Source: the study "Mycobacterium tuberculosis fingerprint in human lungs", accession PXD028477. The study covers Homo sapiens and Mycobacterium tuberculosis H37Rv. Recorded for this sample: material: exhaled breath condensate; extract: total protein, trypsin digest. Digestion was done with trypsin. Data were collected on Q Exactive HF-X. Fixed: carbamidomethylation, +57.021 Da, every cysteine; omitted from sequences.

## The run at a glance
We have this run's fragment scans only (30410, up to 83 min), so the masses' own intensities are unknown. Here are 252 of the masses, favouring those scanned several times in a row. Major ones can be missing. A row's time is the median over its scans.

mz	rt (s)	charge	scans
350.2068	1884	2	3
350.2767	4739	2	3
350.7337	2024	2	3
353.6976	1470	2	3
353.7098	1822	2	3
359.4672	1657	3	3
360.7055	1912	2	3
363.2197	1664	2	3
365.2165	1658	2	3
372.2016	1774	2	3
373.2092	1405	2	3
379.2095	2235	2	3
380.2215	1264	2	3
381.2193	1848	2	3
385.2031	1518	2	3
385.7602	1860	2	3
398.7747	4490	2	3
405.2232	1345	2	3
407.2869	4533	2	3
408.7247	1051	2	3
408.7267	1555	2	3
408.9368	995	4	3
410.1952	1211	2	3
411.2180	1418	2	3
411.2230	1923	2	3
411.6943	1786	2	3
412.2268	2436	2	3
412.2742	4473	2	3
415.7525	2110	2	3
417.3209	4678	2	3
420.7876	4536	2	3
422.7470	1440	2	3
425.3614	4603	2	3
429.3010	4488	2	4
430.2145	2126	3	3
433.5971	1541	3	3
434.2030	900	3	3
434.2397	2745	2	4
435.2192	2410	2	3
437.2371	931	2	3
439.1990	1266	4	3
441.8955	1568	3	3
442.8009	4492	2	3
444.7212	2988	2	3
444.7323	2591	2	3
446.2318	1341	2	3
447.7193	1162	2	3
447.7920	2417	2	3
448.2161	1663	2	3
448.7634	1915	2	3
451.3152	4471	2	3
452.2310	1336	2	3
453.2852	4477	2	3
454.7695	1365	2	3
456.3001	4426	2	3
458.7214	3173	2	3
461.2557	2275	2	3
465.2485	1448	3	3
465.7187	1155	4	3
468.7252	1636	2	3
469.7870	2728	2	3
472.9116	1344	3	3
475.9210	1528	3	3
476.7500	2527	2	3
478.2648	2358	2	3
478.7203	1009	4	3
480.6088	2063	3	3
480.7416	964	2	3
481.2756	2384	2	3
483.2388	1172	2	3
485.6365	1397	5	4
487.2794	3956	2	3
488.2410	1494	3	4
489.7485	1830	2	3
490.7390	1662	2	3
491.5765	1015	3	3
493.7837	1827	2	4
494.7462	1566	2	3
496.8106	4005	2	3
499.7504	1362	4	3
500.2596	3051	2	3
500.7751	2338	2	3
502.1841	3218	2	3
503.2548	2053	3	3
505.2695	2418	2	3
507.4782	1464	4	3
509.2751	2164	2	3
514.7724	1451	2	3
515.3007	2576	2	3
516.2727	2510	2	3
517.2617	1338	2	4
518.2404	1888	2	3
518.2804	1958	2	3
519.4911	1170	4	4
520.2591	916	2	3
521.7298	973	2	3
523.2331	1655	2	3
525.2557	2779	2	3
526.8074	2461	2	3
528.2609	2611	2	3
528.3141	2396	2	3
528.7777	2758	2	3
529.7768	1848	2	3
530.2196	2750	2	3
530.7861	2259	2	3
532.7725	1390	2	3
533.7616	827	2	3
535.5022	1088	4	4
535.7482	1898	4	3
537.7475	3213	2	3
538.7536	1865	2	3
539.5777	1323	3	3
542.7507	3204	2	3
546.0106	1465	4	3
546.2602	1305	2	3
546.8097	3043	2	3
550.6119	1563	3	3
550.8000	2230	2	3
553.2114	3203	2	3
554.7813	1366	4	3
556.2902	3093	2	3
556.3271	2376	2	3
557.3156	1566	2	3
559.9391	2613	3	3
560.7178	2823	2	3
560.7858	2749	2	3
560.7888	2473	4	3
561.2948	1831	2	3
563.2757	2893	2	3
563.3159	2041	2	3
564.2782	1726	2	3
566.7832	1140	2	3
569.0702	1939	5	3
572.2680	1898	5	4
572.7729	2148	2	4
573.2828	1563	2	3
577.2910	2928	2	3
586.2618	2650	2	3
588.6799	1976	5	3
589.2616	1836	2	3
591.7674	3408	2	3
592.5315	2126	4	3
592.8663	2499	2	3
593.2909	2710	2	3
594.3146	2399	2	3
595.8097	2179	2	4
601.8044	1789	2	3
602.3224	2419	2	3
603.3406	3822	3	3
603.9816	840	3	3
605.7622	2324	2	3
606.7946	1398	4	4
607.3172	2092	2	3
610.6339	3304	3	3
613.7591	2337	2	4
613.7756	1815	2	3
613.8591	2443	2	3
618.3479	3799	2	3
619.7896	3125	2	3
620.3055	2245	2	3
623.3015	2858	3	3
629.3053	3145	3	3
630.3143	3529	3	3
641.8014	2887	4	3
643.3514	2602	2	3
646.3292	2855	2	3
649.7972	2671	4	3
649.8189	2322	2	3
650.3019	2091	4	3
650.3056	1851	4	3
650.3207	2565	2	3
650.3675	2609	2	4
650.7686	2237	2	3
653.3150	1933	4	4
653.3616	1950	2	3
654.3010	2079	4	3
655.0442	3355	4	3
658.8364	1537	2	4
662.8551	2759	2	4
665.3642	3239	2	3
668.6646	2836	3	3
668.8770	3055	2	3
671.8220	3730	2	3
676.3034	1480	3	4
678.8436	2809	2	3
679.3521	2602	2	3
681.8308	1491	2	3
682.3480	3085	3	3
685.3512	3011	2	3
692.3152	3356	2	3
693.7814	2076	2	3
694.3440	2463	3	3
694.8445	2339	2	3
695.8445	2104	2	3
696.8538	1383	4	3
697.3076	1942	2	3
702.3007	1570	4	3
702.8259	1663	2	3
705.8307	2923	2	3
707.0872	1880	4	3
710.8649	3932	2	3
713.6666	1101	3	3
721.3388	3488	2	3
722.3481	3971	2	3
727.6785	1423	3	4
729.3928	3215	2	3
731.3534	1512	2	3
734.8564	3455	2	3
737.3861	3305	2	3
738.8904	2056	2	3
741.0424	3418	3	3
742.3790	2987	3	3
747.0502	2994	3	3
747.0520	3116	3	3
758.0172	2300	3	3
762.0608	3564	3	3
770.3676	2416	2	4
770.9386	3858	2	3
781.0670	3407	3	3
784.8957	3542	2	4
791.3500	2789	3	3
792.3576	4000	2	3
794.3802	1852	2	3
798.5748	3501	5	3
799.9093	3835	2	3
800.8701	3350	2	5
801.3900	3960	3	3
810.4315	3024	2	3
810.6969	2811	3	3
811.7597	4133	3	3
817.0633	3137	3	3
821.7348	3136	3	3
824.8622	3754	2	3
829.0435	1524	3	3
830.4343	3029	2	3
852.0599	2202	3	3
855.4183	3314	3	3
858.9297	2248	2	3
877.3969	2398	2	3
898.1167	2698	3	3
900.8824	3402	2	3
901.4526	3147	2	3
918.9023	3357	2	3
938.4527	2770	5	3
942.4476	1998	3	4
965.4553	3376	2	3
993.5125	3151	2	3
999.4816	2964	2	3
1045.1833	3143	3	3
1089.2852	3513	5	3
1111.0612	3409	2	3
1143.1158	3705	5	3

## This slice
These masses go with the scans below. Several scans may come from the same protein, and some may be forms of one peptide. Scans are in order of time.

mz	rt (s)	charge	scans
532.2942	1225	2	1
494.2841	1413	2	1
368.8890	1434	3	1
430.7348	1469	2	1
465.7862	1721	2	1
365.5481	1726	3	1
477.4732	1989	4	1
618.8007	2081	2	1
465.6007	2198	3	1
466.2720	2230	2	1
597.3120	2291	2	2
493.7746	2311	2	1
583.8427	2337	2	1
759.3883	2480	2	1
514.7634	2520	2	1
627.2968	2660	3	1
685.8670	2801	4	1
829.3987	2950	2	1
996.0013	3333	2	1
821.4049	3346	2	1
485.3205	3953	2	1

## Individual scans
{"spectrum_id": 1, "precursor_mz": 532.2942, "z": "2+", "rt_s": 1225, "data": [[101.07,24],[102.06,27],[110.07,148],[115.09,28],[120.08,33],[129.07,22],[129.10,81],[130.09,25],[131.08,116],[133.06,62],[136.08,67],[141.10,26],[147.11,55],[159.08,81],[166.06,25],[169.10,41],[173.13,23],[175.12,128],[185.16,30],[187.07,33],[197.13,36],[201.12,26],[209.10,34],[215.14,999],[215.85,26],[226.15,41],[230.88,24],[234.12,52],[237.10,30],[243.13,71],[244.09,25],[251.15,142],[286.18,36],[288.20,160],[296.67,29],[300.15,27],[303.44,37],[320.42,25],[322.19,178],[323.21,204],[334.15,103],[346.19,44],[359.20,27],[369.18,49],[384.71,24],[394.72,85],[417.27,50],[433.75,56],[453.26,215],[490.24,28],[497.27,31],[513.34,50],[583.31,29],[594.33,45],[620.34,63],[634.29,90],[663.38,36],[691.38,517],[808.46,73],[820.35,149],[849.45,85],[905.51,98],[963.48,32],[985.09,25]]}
Peak labels: no ion series assigned
Sequence: not identified

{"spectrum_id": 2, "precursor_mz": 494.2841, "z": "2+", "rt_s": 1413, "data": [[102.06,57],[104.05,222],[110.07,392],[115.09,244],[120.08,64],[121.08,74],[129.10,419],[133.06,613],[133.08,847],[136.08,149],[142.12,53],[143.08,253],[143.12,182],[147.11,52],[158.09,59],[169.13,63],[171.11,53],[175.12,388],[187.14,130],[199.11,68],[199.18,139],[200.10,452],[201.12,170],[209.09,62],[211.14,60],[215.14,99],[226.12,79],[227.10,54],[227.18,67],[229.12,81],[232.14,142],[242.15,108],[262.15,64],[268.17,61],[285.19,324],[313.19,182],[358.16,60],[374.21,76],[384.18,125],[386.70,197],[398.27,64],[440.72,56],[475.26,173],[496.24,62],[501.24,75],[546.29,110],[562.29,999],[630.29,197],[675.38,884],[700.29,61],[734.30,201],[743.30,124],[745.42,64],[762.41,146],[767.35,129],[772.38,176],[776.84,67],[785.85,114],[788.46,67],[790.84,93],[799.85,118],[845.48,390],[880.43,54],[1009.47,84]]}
Peak labels: {"175.12": "y1 +R", "374.21": "y3 +AQ", "475.26": "y4 +T", "562.29": "y5 +S", "675.38": "y6 +L", "788.46": "y7 +L", "845.48": "y8 +G", "143.08": "b2 +AA", "200.10": "b3 +G", "313.19": "b4 +L", "158.09": "y1-NH3", "115.09": "a2", "285.19": "a4", "242.15": "int. AGL"}
Sequence: AAGLLSTAQR
Confidence: high
Other possibilities: none

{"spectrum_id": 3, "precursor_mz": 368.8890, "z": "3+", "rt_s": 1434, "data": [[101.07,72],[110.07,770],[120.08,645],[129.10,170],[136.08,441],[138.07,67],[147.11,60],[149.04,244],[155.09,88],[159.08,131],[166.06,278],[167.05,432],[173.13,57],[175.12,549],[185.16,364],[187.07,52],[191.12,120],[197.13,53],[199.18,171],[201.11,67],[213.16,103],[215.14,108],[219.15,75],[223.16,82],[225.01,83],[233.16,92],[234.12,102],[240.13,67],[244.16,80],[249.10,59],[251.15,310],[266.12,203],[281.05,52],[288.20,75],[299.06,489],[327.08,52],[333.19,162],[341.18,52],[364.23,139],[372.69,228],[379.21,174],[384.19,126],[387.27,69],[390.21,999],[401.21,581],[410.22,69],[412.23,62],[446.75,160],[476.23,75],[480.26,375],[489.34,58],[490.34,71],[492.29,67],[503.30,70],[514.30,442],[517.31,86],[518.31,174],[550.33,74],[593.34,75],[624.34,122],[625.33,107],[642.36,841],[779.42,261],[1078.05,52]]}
Peak labels: {"175.12": "y1 +R", "401.21": "y3 +PE", "201.11": "y3++", "514.30": "y4 +L", "642.36": "y5 +Q", "779.42": "y6 +H", "390.21": "y6++", "446.75": "y7++ +I", "503.30": "y8++ +L", "213.16": "b2 +VL", "384.19": "y3-NH3", "624.34": "y5-H2O", "625.33": "y5-NH3", "185.16": "a2", "223.16": "int. IH-CO", "251.15": "int. IH", "266.12": "int. HQ", "364.23": "int. LIH", "379.21": "int. IHQ", "492.29": "int. LIHQ", "101.07": "immonium Q", "110.07": "immonium H"}
Sequence: VLIHQLPER
Confidence: high
Other possibilities: none

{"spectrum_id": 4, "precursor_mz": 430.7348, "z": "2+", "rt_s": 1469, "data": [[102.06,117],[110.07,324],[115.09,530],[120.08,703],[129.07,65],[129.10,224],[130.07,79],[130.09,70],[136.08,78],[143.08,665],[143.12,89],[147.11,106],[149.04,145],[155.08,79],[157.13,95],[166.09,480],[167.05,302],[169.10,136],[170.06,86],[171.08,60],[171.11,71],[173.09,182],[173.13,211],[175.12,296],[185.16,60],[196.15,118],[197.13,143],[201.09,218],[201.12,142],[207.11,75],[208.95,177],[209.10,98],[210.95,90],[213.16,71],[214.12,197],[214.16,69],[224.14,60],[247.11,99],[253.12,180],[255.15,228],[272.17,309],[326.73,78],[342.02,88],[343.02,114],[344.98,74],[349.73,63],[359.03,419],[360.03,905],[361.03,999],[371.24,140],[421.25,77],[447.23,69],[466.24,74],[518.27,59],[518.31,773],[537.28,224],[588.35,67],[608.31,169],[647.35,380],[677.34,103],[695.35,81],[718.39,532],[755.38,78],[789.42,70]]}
Peak labels: {"175.12": "y1 +R", "272.17": "y2 +P", "371.24": "y3 +V", "518.31": "y4 +F", "647.35": "y5 +E", "718.39": "y6 +A", "789.42": "y7 +A", "143.08": "b2 +AA", "214.12": "b3 +A", "255.15": "y2-NH3", "115.09": "a2", "447.23": "int. AEFV", "102.06": "immonium E", "120.08": "immonium F"}
Sequence: AAAEFVPR
Confidence: high
Other possibilities: none

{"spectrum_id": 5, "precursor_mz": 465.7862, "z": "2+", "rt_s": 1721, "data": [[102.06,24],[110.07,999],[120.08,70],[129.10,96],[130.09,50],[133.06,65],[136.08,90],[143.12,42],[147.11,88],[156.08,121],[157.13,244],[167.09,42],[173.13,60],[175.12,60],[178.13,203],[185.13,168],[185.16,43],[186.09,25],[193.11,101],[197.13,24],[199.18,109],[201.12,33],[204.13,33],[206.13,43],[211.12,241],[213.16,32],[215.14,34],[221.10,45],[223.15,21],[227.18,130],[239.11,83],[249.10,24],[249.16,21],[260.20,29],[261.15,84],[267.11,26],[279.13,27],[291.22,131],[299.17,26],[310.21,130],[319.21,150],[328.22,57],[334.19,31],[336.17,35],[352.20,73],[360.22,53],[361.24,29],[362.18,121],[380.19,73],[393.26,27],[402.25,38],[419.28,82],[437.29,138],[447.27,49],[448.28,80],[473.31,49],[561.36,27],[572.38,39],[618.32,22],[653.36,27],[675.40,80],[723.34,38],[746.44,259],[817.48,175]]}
Peak labels: {"147.11": "y1 +K", "260.20": "y2 +I", "361.24": "y3 +T", "448.28": "y4 +S", "561.36": "y5 +L", "675.40": "y6 +N", "746.44": "y7 +A", "817.48": "y8 +A", "185.13": "b2 +LA", "129.10": "y1-H2O", "130.09": "y1-NH3", "352.20": "b4-H2O", "653.36": "b7-H2O", "157.13": "a2", "299.17": "int. ANL"}
Sequence: LAANLSTIK
Confidence: high
Other possibilities: none

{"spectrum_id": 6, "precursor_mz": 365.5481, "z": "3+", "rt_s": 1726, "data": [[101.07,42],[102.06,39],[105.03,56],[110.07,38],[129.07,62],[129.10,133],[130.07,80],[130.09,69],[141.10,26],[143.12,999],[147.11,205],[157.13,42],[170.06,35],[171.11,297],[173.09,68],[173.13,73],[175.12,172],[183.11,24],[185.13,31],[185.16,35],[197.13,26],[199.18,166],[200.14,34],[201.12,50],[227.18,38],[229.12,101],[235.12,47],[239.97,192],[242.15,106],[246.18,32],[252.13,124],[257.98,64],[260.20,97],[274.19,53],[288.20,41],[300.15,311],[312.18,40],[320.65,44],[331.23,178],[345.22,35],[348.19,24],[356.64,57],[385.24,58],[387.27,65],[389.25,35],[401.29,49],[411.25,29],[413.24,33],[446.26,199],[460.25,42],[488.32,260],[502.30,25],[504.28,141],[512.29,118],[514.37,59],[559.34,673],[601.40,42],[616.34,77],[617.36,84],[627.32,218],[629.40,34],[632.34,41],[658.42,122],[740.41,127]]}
Peak labels: {"175.12": "y1 +R", "312.18": "y2 +H", "411.25": "y3 +V", "512.29": "y4 +T", "627.32": "y5 +D", "740.41": "y6 +I", "171.11": "b2 +IG", "242.15": "b3 +A", "143.12": "a2", "413.24": "int. ALID", "110.07": "immonium H"}
Sequence: IGALIDTVHR
Confidence: high
Other possibilities: none

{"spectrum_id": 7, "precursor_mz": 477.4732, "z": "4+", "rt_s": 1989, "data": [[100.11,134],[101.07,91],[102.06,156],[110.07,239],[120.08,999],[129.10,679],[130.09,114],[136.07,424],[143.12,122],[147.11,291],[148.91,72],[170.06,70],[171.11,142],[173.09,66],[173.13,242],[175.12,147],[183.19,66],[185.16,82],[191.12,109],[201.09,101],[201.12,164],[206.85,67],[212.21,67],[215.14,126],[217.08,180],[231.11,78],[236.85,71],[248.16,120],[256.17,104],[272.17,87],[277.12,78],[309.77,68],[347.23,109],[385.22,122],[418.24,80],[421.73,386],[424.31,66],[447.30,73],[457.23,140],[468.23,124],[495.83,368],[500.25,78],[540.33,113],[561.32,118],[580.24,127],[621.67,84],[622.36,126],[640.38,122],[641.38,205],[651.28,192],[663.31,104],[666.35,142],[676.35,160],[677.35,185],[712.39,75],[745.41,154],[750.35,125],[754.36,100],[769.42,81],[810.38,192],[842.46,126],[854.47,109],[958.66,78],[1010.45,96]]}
Peak labels: {"147.11": "y1 +K", "248.16": "y2 +T", "385.22": "y3 +H", "500.25": "y4 +D", "663.31": "y5 +Y", "810.38": "y6 +F", "1010.45": "y8 +AE", "171.11": "b2 +VA", "750.35": "b8", "129.10": "y1-H2O", "130.09": "y1-NH3", "143.12": "a2", "101.07": "immonium Q", "102.06": "immonium E", "110.07": "immonium H", "120.08": "immonium F", "136.07": "immonium Y"}
Sequence: VAGHDQAAFAEFYDHTK
Confidence: high
Other possibilities: none
Probable co-eluting peptide: ATRPLTIDDVVTK, 3+, precursor 476.94. Ions: b2 173.09, y3 347.23, y5 561.32, b6 640.38, y6 676.35

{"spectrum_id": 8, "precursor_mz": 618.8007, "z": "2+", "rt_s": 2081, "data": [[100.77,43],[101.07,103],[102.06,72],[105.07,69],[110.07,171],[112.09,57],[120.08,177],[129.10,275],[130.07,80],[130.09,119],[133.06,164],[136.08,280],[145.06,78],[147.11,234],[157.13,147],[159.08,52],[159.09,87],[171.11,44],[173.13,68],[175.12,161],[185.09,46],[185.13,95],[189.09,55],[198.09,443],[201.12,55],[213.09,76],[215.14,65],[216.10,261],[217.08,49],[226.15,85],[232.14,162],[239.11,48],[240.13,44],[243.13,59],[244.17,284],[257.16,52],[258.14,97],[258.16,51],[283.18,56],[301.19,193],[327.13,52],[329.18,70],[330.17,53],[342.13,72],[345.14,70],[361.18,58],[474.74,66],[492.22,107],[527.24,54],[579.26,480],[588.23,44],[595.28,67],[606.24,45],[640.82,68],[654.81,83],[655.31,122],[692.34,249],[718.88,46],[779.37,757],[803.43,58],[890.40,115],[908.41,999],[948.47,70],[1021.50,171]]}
Peak labels: {"175.12": "y1 +R", "232.14": "y2 +G", "361.18": "y3 +E", "492.22": "y4 +M", "579.26": "y5 +S", "692.34": "y6 +L", "779.37": "y7 +S", "908.41": "y8 +E", "1021.50": "y9 +I", "145.06": "b2 +GS", "216.10": "b3 +A", "329.18": "b4 +I", "890.40": "y8-H2O", "198.09": "b3-H2O", "527.24": "b6-H2O", "301.19": "a4", "157.13": "int. AI-CO", "159.08": "int. SA", "173.13": "int. SL-CO", "185.13": "int. AI", "189.09": "int. ES-CO", "201.12": "int. SL", "215.14": "int. IE-CO", "217.08": "int. ES", "243.13": "int. IE", "330.17": "int. IES", "102.06": "immonium E", "112.09": "immonium R-NH3"}
Sequence: GSAIESLSMEGR
Confidence: high
Other possibilities: none

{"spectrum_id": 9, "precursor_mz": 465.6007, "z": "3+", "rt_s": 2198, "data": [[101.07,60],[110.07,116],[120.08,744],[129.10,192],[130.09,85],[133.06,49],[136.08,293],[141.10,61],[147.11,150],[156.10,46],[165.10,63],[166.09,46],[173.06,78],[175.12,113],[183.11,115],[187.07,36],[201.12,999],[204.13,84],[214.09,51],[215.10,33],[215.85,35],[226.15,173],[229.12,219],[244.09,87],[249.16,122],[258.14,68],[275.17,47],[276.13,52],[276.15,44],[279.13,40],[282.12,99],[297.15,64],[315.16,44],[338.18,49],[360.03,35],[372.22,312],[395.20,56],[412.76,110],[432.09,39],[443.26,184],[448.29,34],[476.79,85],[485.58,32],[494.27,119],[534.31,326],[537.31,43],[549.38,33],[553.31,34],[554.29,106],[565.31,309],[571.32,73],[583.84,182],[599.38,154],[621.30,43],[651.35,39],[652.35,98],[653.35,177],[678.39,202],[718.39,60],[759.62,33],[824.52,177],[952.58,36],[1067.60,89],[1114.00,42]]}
Peak labels: {"147.11": "y1 +K", "276.15": "y2 +E", "599.38": "y5 +PLL", "824.52": "y7 +PK", "412.76": "y7++", "448.29": "y8++ +A", "952.58": "y9 +G", "476.79": "y9++", "1067.60": "y10 +D", "534.31": "y10++", "583.84": "y11++ +V", "229.12": "b2 +DL", "129.10": "y1-H2O", "130.09": "y1-NH3", "258.14": "y2-H2O", "201.12": "a2", "244.09": "int. DGA", "549.38": "int. PKPLL"}
Sequence: DLVDGAPKPLLEK
Confidence: high
Other possibilities: none
Probable co-eluting peptide: SGHIVAIFQAPAGK, 3+, precursor 465.93. Ions: y2 204.13, y3 275.17, b3 282.12, y4 372.22, b4 395.20, y5 443.26, b5 494.27, b6 565.31, y6 571.32, b7 678.39, y7 718.39

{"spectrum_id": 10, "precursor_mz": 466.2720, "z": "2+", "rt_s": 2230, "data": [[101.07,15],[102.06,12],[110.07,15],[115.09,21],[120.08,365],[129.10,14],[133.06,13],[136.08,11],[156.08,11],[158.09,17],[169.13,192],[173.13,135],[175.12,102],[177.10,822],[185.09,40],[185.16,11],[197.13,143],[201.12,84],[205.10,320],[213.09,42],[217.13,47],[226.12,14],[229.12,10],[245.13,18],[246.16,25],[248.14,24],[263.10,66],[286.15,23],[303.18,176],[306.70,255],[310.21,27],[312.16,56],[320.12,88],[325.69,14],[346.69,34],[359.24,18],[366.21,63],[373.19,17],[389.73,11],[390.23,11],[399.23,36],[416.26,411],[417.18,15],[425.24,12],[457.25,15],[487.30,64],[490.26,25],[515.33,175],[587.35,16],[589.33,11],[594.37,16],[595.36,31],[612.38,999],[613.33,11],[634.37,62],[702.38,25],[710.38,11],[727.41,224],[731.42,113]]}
Peak labels: {"175.12": "y1 +R", "246.16": "y2 +A", "359.24": "y3 +I", "487.30": "y4 +Q", "634.37": "y5 +F", "731.42": "y6 +P", "366.21": "y6++", "201.12": "b2 +TV", "158.09": "y1-NH3", "173.13": "a2", "101.07": "immonium Q", "120.08": "immonium F"}
Sequence: TVPFQIAR
Confidence: fairly high
Other possibilities: none

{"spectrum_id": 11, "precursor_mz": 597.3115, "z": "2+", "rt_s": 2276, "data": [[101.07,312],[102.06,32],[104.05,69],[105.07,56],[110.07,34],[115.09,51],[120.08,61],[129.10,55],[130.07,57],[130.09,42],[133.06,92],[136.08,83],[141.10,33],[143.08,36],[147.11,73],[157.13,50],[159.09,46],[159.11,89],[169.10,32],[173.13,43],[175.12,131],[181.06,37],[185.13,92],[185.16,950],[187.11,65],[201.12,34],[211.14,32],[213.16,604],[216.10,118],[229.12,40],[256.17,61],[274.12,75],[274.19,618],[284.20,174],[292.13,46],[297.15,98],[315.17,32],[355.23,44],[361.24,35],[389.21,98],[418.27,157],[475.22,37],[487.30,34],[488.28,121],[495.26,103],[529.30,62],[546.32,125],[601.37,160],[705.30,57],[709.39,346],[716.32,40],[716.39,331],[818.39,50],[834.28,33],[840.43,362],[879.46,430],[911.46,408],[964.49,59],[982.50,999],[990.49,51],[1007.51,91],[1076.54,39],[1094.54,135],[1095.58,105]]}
Peak labels: {"175.12": "y1 +R", "274.19": "y2 +V", "389.21": "y3 +D", "488.28": "y4 +V", "601.37": "y5 +I", "716.39": "y6 +D", "879.46": "y7 +Y", "1007.51": "y8 +Q", "1094.54": "y9 +S", "187.11": "b2 +VS", "315.17": "b3 +Q", "990.49": "y8-NH3", "495.26": "y8-H2O++", "1076.54": "y9-H2O", "169.10": "b2-H2O", "297.15": "b3-H2O", "159.11": "a2", "101.07": "immonium Q", "136.08": "immonium Y"}
Sequence: VSQYDIVDVR
Confidence: high
Other possibilities: none
Probable co-eluting peptide: VLAAMYQGTIK, 2+, precursor 597.83. Ions: y1 147.11, b2 213.16, b3 284.20, b4 355.23, y3 361.24, y4 418.27, y5 546.32, y6 709.39, y7 840.43, y8 911.46, y9 982.50, y10 1095.58

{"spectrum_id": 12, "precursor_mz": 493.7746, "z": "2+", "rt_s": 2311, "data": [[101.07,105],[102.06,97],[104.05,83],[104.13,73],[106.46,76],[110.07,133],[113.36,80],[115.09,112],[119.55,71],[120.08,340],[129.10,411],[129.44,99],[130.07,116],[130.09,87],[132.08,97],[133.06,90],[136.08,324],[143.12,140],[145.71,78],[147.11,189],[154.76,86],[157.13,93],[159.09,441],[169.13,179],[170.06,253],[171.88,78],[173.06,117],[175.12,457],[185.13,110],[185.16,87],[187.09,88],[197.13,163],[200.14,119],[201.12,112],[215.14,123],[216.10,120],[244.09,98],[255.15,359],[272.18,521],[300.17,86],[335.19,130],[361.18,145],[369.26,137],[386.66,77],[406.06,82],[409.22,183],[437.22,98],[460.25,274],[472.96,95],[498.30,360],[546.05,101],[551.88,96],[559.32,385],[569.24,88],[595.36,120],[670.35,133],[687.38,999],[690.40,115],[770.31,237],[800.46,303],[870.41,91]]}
Peak labels: {"175.12": "y1 +R", "361.18": "y3 +GE", "460.25": "y4 +V", "559.32": "y5 +V", "687.38": "y6 +Q", "800.46": "y7 +L", "300.17": "b2 +WL", "670.35": "y6-NH3", "335.19": "y6-H2O++", "272.18": "a2", "101.07": "immonium Q", "102.06": "immonium E", "159.09": "immonium W"}
Sequence: WLQVVGER
Confidence: high
Other possibilities: none

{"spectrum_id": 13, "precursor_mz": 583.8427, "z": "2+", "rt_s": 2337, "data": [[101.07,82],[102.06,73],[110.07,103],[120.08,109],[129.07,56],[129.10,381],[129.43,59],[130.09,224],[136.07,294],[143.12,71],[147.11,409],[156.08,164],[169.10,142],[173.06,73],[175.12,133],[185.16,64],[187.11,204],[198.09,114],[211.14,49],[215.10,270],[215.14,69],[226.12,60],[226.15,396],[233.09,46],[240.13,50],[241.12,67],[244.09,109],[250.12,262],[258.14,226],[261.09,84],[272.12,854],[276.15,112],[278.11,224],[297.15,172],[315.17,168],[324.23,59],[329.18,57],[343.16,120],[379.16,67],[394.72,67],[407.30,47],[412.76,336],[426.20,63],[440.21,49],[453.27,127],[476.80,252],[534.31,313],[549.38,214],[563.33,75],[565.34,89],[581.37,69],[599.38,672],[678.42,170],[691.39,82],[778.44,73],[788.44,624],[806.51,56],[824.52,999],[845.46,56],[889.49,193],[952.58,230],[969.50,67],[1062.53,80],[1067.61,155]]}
Relative to scan 9, the neutral mass is about 228.11 Da lighter. The peaks in common include scan 9's y2, y5, y7, y7++, y9, y9++, y10 and y10++.
Peak labels: {"147.11": "y1 +K", "276.15": "y2 +E", "599.38": "y5 +PLL", "824.52": "y7 +PK", "412.76": "y7++", "952.58": "y9 +GA", "476.80": "y9++", "1067.61": "y10 +D", "534.31": "y10++", "215.10": "b2 +VD", "272.12": "b3 +G", "343.16": "b4 +A", "440.21": "b5 +P", "778.44": "b8 +KPL", "129.10": "y1-H2O", "130.09": "y1-NH3", "258.14": "y2-H2O", "581.37": "y5-H2O", "806.51": "y7-H2O", "187.11": "a2", "315.17": "a4", "101.07": "int. GA-CO", "129.07": "int. GA", "169.10": "int. AP", "173.06": "int. DG", "211.14": "int. PL", "226.12": "int. GAP", "226.15": "int. PK", "244.09": "int. DGA", "324.23": "int. PLL", "453.27": "int. PLLE", "549.38": "int. PKPLL", "678.42": "int. PKPLLE", "102.06": "immonium E"}
Sequence: VDGAPKPLLEK
Confidence: high
Other possibilities: none

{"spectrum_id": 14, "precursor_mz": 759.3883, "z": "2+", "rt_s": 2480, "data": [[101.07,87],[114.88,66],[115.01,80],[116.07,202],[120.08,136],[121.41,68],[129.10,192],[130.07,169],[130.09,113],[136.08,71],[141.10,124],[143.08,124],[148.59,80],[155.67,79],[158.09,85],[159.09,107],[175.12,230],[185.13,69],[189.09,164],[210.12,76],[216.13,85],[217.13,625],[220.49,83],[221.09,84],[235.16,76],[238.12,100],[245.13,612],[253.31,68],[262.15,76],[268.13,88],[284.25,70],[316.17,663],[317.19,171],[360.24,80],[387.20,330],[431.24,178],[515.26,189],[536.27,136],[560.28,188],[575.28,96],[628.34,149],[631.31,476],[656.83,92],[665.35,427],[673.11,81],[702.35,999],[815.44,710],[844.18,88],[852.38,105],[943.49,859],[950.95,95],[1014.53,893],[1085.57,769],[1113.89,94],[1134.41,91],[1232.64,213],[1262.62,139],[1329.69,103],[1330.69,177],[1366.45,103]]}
Peak labels: {"175.12": "y1 +R", "317.19": "y3 +AA", "431.24": "y4 +N", "560.28": "y5 +E", "631.31": "y6 +A", "702.35": "y7 +A", "815.44": "y8 +L", "943.49": "y9 +Q", "1014.53": "y10 +A", "1085.57": "y11 +A", "1232.64": "y12 +F", "1329.69": "y13 +P", "665.35": "y13++", "189.09": "b2 +ST", "575.28": "b6", "158.09": "y1-NH3", "656.83": "y13-NH3++", "268.13": "b3-H2O", "143.08": "int. AA", "185.13": "int. LA", "217.13": "int. PF-CO", "245.13": "int. PF", "316.17": "int. PFA", "387.20": "int. PFAA", "515.26": "int. PFAAQ", "628.34": "int. PFAAQL", "101.07": "immonium Q", "120.08": "immonium F"}
Sequence: STPFAAQLAAENAAR
Confidence: high
Other possibilities: none

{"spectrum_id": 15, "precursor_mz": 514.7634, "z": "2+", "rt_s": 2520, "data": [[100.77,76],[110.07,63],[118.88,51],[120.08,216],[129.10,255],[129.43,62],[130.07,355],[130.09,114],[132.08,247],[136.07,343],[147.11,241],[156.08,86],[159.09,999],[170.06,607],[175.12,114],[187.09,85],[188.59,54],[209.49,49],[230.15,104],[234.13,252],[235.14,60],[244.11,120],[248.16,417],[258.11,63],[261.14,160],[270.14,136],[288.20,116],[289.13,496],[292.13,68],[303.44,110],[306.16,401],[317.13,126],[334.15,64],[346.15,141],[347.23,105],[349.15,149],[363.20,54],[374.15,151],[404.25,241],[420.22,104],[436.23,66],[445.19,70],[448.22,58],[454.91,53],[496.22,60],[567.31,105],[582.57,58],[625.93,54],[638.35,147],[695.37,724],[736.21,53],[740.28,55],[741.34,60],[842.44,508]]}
Peak labels: {"147.11": "y1 +K", "248.16": "y2 +T", "347.23": "y3 +V", "404.25": "y4 +G", "567.31": "y5 +Y", "638.35": "y6 +A", "695.37": "y7 +G", "842.44": "y8 +F", "334.15": "b2 +WF", "129.10": "y1-H2O", "130.09": "y1-NH3", "230.15": "y2-H2O", "306.16": "a2", "292.13": "int. GAY", "349.15": "int. GAYG", "120.08": "immonium F", "136.07": "immonium Y", "159.09": "immonium W"}
Sequence: WFGAYGVTK
Confidence: high
Other possibilities: none

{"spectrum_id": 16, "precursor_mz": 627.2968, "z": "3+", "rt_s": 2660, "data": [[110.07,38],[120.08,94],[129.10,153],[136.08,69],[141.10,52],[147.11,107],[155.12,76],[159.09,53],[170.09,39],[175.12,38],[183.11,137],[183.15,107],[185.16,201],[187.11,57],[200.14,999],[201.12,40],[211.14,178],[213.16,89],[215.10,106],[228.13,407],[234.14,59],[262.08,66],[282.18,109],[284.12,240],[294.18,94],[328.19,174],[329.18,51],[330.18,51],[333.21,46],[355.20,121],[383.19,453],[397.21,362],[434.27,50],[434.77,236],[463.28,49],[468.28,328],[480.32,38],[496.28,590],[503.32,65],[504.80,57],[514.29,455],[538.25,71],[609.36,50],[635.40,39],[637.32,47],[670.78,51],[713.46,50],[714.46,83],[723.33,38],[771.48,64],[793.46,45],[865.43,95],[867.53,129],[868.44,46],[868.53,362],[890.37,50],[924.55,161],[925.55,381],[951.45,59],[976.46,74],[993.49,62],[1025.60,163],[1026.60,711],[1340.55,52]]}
Peak labels: {"147.11": "y1 +K", "890.37": "y8", "1340.55": "y12", "670.78": "y12++", "213.16": "b2 +VL", "328.19": "b3 +D", "129.10": "y1-H2O", "609.36": "b6-H2O", "185.16": "a2", "110.07": "immonium H", "120.08": "immonium F"}
Sequence: VLDVISSEFSM[+15.9949]DAHADK
Confidence: fairly high
Other possibilities: none
Probable co-eluting peptide: NM[+15.9949]QDLVEDFK, 2+, precursor 627.79. Ions: b2 262.08, y2 294.18, y4 538.25, y5 637.32, y7 865.43, y8 993.49

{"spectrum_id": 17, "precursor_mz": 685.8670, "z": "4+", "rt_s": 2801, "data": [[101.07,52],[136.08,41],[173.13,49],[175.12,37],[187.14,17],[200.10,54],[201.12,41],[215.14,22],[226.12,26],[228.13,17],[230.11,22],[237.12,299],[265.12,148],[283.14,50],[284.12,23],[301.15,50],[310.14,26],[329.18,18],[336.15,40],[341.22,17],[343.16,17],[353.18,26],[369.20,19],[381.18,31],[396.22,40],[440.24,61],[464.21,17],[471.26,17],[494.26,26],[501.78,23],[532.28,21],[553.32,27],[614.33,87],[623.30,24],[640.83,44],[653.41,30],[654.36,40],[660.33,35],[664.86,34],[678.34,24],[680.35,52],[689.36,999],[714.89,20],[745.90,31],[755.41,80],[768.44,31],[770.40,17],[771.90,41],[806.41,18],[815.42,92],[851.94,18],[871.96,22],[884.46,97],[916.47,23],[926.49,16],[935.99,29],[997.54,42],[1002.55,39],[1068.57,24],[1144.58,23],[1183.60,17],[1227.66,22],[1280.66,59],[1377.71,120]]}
Peak labels: {"341.22": "y3 +PPK", "653.41": "y6 +GVR", "768.44": "y7 +N[+0.9840]", "1002.55": "y9 +PH", "501.78": "y9++", "1227.66": "y11 +PQ", "614.33": "y11++", "664.86": "y12++ +T", "771.90": "y14++ +DV", "815.42": "y15++ +S", "871.96": "y16++ +I", "935.99": "y18++ +GA", "201.12": "b2 +SL", "329.18": "b3 +Q", "471.26": "b5 +AA", "770.40": "b8 +GLE", "926.49": "b10 +VG", "997.54": "b11 +A", "806.41": "y15-H2O++", "173.13": "a2", "101.07": "immonium Q"}
Sequence: SLQAAGLEVGAISDVTPQPHN[+0.9840]GVRPPK selected as M+1
Confidence: medium
Other possibilities: none

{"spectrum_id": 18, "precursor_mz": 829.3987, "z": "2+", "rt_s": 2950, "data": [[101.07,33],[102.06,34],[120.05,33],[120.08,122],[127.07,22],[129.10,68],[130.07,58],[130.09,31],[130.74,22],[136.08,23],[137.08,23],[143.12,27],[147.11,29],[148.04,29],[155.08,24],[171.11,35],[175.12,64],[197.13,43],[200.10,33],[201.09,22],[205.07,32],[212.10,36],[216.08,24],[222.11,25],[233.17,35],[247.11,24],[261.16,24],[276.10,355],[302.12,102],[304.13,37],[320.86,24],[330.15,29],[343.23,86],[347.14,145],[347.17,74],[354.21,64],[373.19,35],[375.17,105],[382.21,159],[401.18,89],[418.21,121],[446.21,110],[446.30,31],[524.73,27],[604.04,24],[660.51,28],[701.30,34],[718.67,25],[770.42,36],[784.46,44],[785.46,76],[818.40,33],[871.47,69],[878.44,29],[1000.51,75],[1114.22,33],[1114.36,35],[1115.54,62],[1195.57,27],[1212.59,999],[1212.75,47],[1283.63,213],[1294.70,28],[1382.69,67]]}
Peak labels: {"175.12": "y1 +R", "770.42": "y6", "871.47": "y7 +T", "1000.51": "y8 +E", "1115.54": "y9 +D", "1212.59": "y10 +P", "1283.63": "y11 +A", "1382.69": "y12 +V", "276.10": "b3 +AGM[+15.9949]", "375.17": "b4 +V", "446.21": "b5 +A", "212.10": "b3-CH4SO", "382.21": "b5-CH4SO", "101.07": "a2", "347.17": "a4", "418.21": "a5", "143.12": "int. VA-CO", "171.11": "int. VA", "205.07": "int. GM[+15.9949]", "233.17": "int. FL-CO", "247.11": "int. M[+15.9949]V", "261.16": "int. FL", "304.13": "int. GM[+15.9949]V", "102.06": "immonium E", "120.08": "immonium F", "136.08": "immonium Y"}
Sequence: AGM[+15.9949]VAPDETTYAFLR
Confidence: high
Other possibilities: none

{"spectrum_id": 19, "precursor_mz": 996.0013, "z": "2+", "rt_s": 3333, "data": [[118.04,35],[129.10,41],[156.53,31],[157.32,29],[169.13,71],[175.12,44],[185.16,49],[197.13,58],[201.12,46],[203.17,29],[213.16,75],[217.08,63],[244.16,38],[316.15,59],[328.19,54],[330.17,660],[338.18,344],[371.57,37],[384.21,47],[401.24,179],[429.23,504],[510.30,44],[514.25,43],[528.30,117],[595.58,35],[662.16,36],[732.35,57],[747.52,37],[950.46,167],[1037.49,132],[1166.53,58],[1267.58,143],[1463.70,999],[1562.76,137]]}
Peak labels: {"175.12": "y1 +R", "338.18": "y2 +Y", "950.46": "y8", "1037.49": "y9 +S", "1166.53": "y10 +E", "1267.58": "y11 +T", "1463.70": "y13 +PV", "732.35": "y13++", "1562.76": "y14 +V", "217.08": "b2 +TD", "330.17": "b3 +L", "429.23": "b4 +V", "528.30": "b5 +V", "510.30": "b5-H2O", "401.24": "a4", "169.13": "int. VP-CO", "185.16": "int. LV-CO", "197.13": "int. VP", "201.12": "int. VT", "213.16": "int. LV", "328.19": "int. DLV", "514.25": "int. PVTES"}
Sequence: TDLVVPVTESPELSADYR
Confidence: high
Other possibilities: none

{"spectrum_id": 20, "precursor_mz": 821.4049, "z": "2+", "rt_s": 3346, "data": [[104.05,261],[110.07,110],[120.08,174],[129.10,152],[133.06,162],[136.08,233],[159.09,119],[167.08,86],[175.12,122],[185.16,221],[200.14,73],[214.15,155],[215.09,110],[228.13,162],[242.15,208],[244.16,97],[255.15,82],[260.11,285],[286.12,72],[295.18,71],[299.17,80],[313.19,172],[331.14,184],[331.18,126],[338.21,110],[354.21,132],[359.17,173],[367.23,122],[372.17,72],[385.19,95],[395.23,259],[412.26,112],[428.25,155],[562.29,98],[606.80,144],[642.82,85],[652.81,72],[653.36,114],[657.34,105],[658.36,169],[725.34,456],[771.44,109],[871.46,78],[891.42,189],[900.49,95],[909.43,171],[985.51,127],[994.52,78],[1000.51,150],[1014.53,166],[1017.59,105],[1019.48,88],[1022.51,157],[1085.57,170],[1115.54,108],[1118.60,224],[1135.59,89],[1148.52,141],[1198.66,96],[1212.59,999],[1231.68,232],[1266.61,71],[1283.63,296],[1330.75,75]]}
Relative to scan 18, the neutral mass is about 15.99 Da lighter. The peaks in common include scan 18's y1, y7, y8, y9, y10 and y11. Shifted by that mass: that scan's b4 to 359.17.
Peak labels: {"175.12": "y1 +R", "871.46": "y7", "1000.51": "y8 +E", "1115.54": "y9 +D", "1212.59": "y10 +P", "606.80": "y10++", "1283.63": "y11 +A", "260.11": "b3 +AGM", "359.17": "b4 +V", "1266.61": "y11-NH3", "331.18": "a4", "104.05": "immonium M", "120.08": "immonium F", "136.08": "immonium Y"}
Sequence: AGMVAPDETTYAFLR
Confidence: high
Other possibilities: none

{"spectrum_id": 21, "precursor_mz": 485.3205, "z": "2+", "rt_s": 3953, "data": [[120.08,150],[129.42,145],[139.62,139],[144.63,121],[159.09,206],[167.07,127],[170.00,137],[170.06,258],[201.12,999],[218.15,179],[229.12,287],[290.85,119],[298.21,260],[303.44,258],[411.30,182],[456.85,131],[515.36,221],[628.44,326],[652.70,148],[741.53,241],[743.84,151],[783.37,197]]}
Peak labels: {"218.15": "y2 +AK", "515.36": "y5 +ALI", "628.44": "y6 +L", "741.53": "y7 +I", "229.12": "b2 +DI", "201.12": "a2", "298.21": "int. ILA", "411.30": "int. IILA"}
Sequence: DIILALIAK
Confidence: high
Other possibilities: none

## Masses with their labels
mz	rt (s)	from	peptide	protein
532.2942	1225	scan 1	unknown	-
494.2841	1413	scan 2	AAGLLSTAQR	ilvG
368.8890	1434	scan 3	VLIHQLPER	rpsD
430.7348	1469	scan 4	AAAEFVPR	Rv2212
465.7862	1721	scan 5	LAANLSTIK	sigK
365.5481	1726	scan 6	IGALIDTVHR	Rv2212
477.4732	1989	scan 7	VAGHDQAAFAEFYDHTK	sigK
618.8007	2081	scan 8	GSAIESLSMEGR	leuC
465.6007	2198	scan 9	DLVDGAPKPLLEK	rplL
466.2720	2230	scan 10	TVPFQIAR	rpsD
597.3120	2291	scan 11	VSQYDIVDVR	rpsD
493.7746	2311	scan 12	WLQVVGER	rpsD
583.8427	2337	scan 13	VDGAPKPLLEK	rplL
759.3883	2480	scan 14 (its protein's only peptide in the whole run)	STPFAAQLAAENAAR	rpsK (rests on one peptide)
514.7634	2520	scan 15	WFGAYGVTK	Glucose 1-dehydrogenase (A0ABD4Q838)
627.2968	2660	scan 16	VLDVISSEFSM[+15.9949]DAHADK	bcpB
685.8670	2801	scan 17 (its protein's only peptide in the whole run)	SLQAAGLEVGAISDVTPQPHN[+0.9840]GVRPPK selected as M+1 (uncertain)	rpsK, if the peptide is right (rests on one peptide)
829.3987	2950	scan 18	AGM[+15.9949]VAPDETTYAFLR	leuC
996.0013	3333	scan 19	TDLVVPVTESPELSADYR	Glucose 1-dehydrogenase (A0ABD4Q838)
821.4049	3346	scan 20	AGMVAPDETTYAFLR	leuC
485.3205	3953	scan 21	DIILALIAK	leuC

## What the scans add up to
- Scans 3, 10, 11 and 12: 4 peptides of Small ribosomal subunit protein uS4 (rpsD, P9WH35). These scans cover residues 132-141, 147-154, 165-172 and 175-183 of its 201 residues.
- Scans 4 and 6: 2 peptides of Uncharacterized protein Rv2212 (Rv2212, P9WMU7). These scans cover residues 167-184 of its 378 residues.
- Scans 5 and 7: 2 peptides of ECF RNA polymerase sigma factor SigK (sigK, P9WGH7). These scans cover residues 18-34 and 162-170 of its 187 residues.
- Scans 8, 18, 20 and 21: 3 peptides of 3-isopropylmalate dehydratase large subunit (leuC, P9WQF5). These scans cover residues 189-197, 212-223 and 237-251 of its 473 residues.
- Scans 9 and 13: 2 peptides of Large ribosomal subunit protein bL12 (rplL, P9WHE3). These scans cover residues 95-107 of its 130 residues.
- Scans 15 and 19: 2 peptides of Glucose 1-dehydrogenase (J8J21_17585, A0ABD4Q838). These scans cover residues 154-162 and 193-210 of its 276 residues.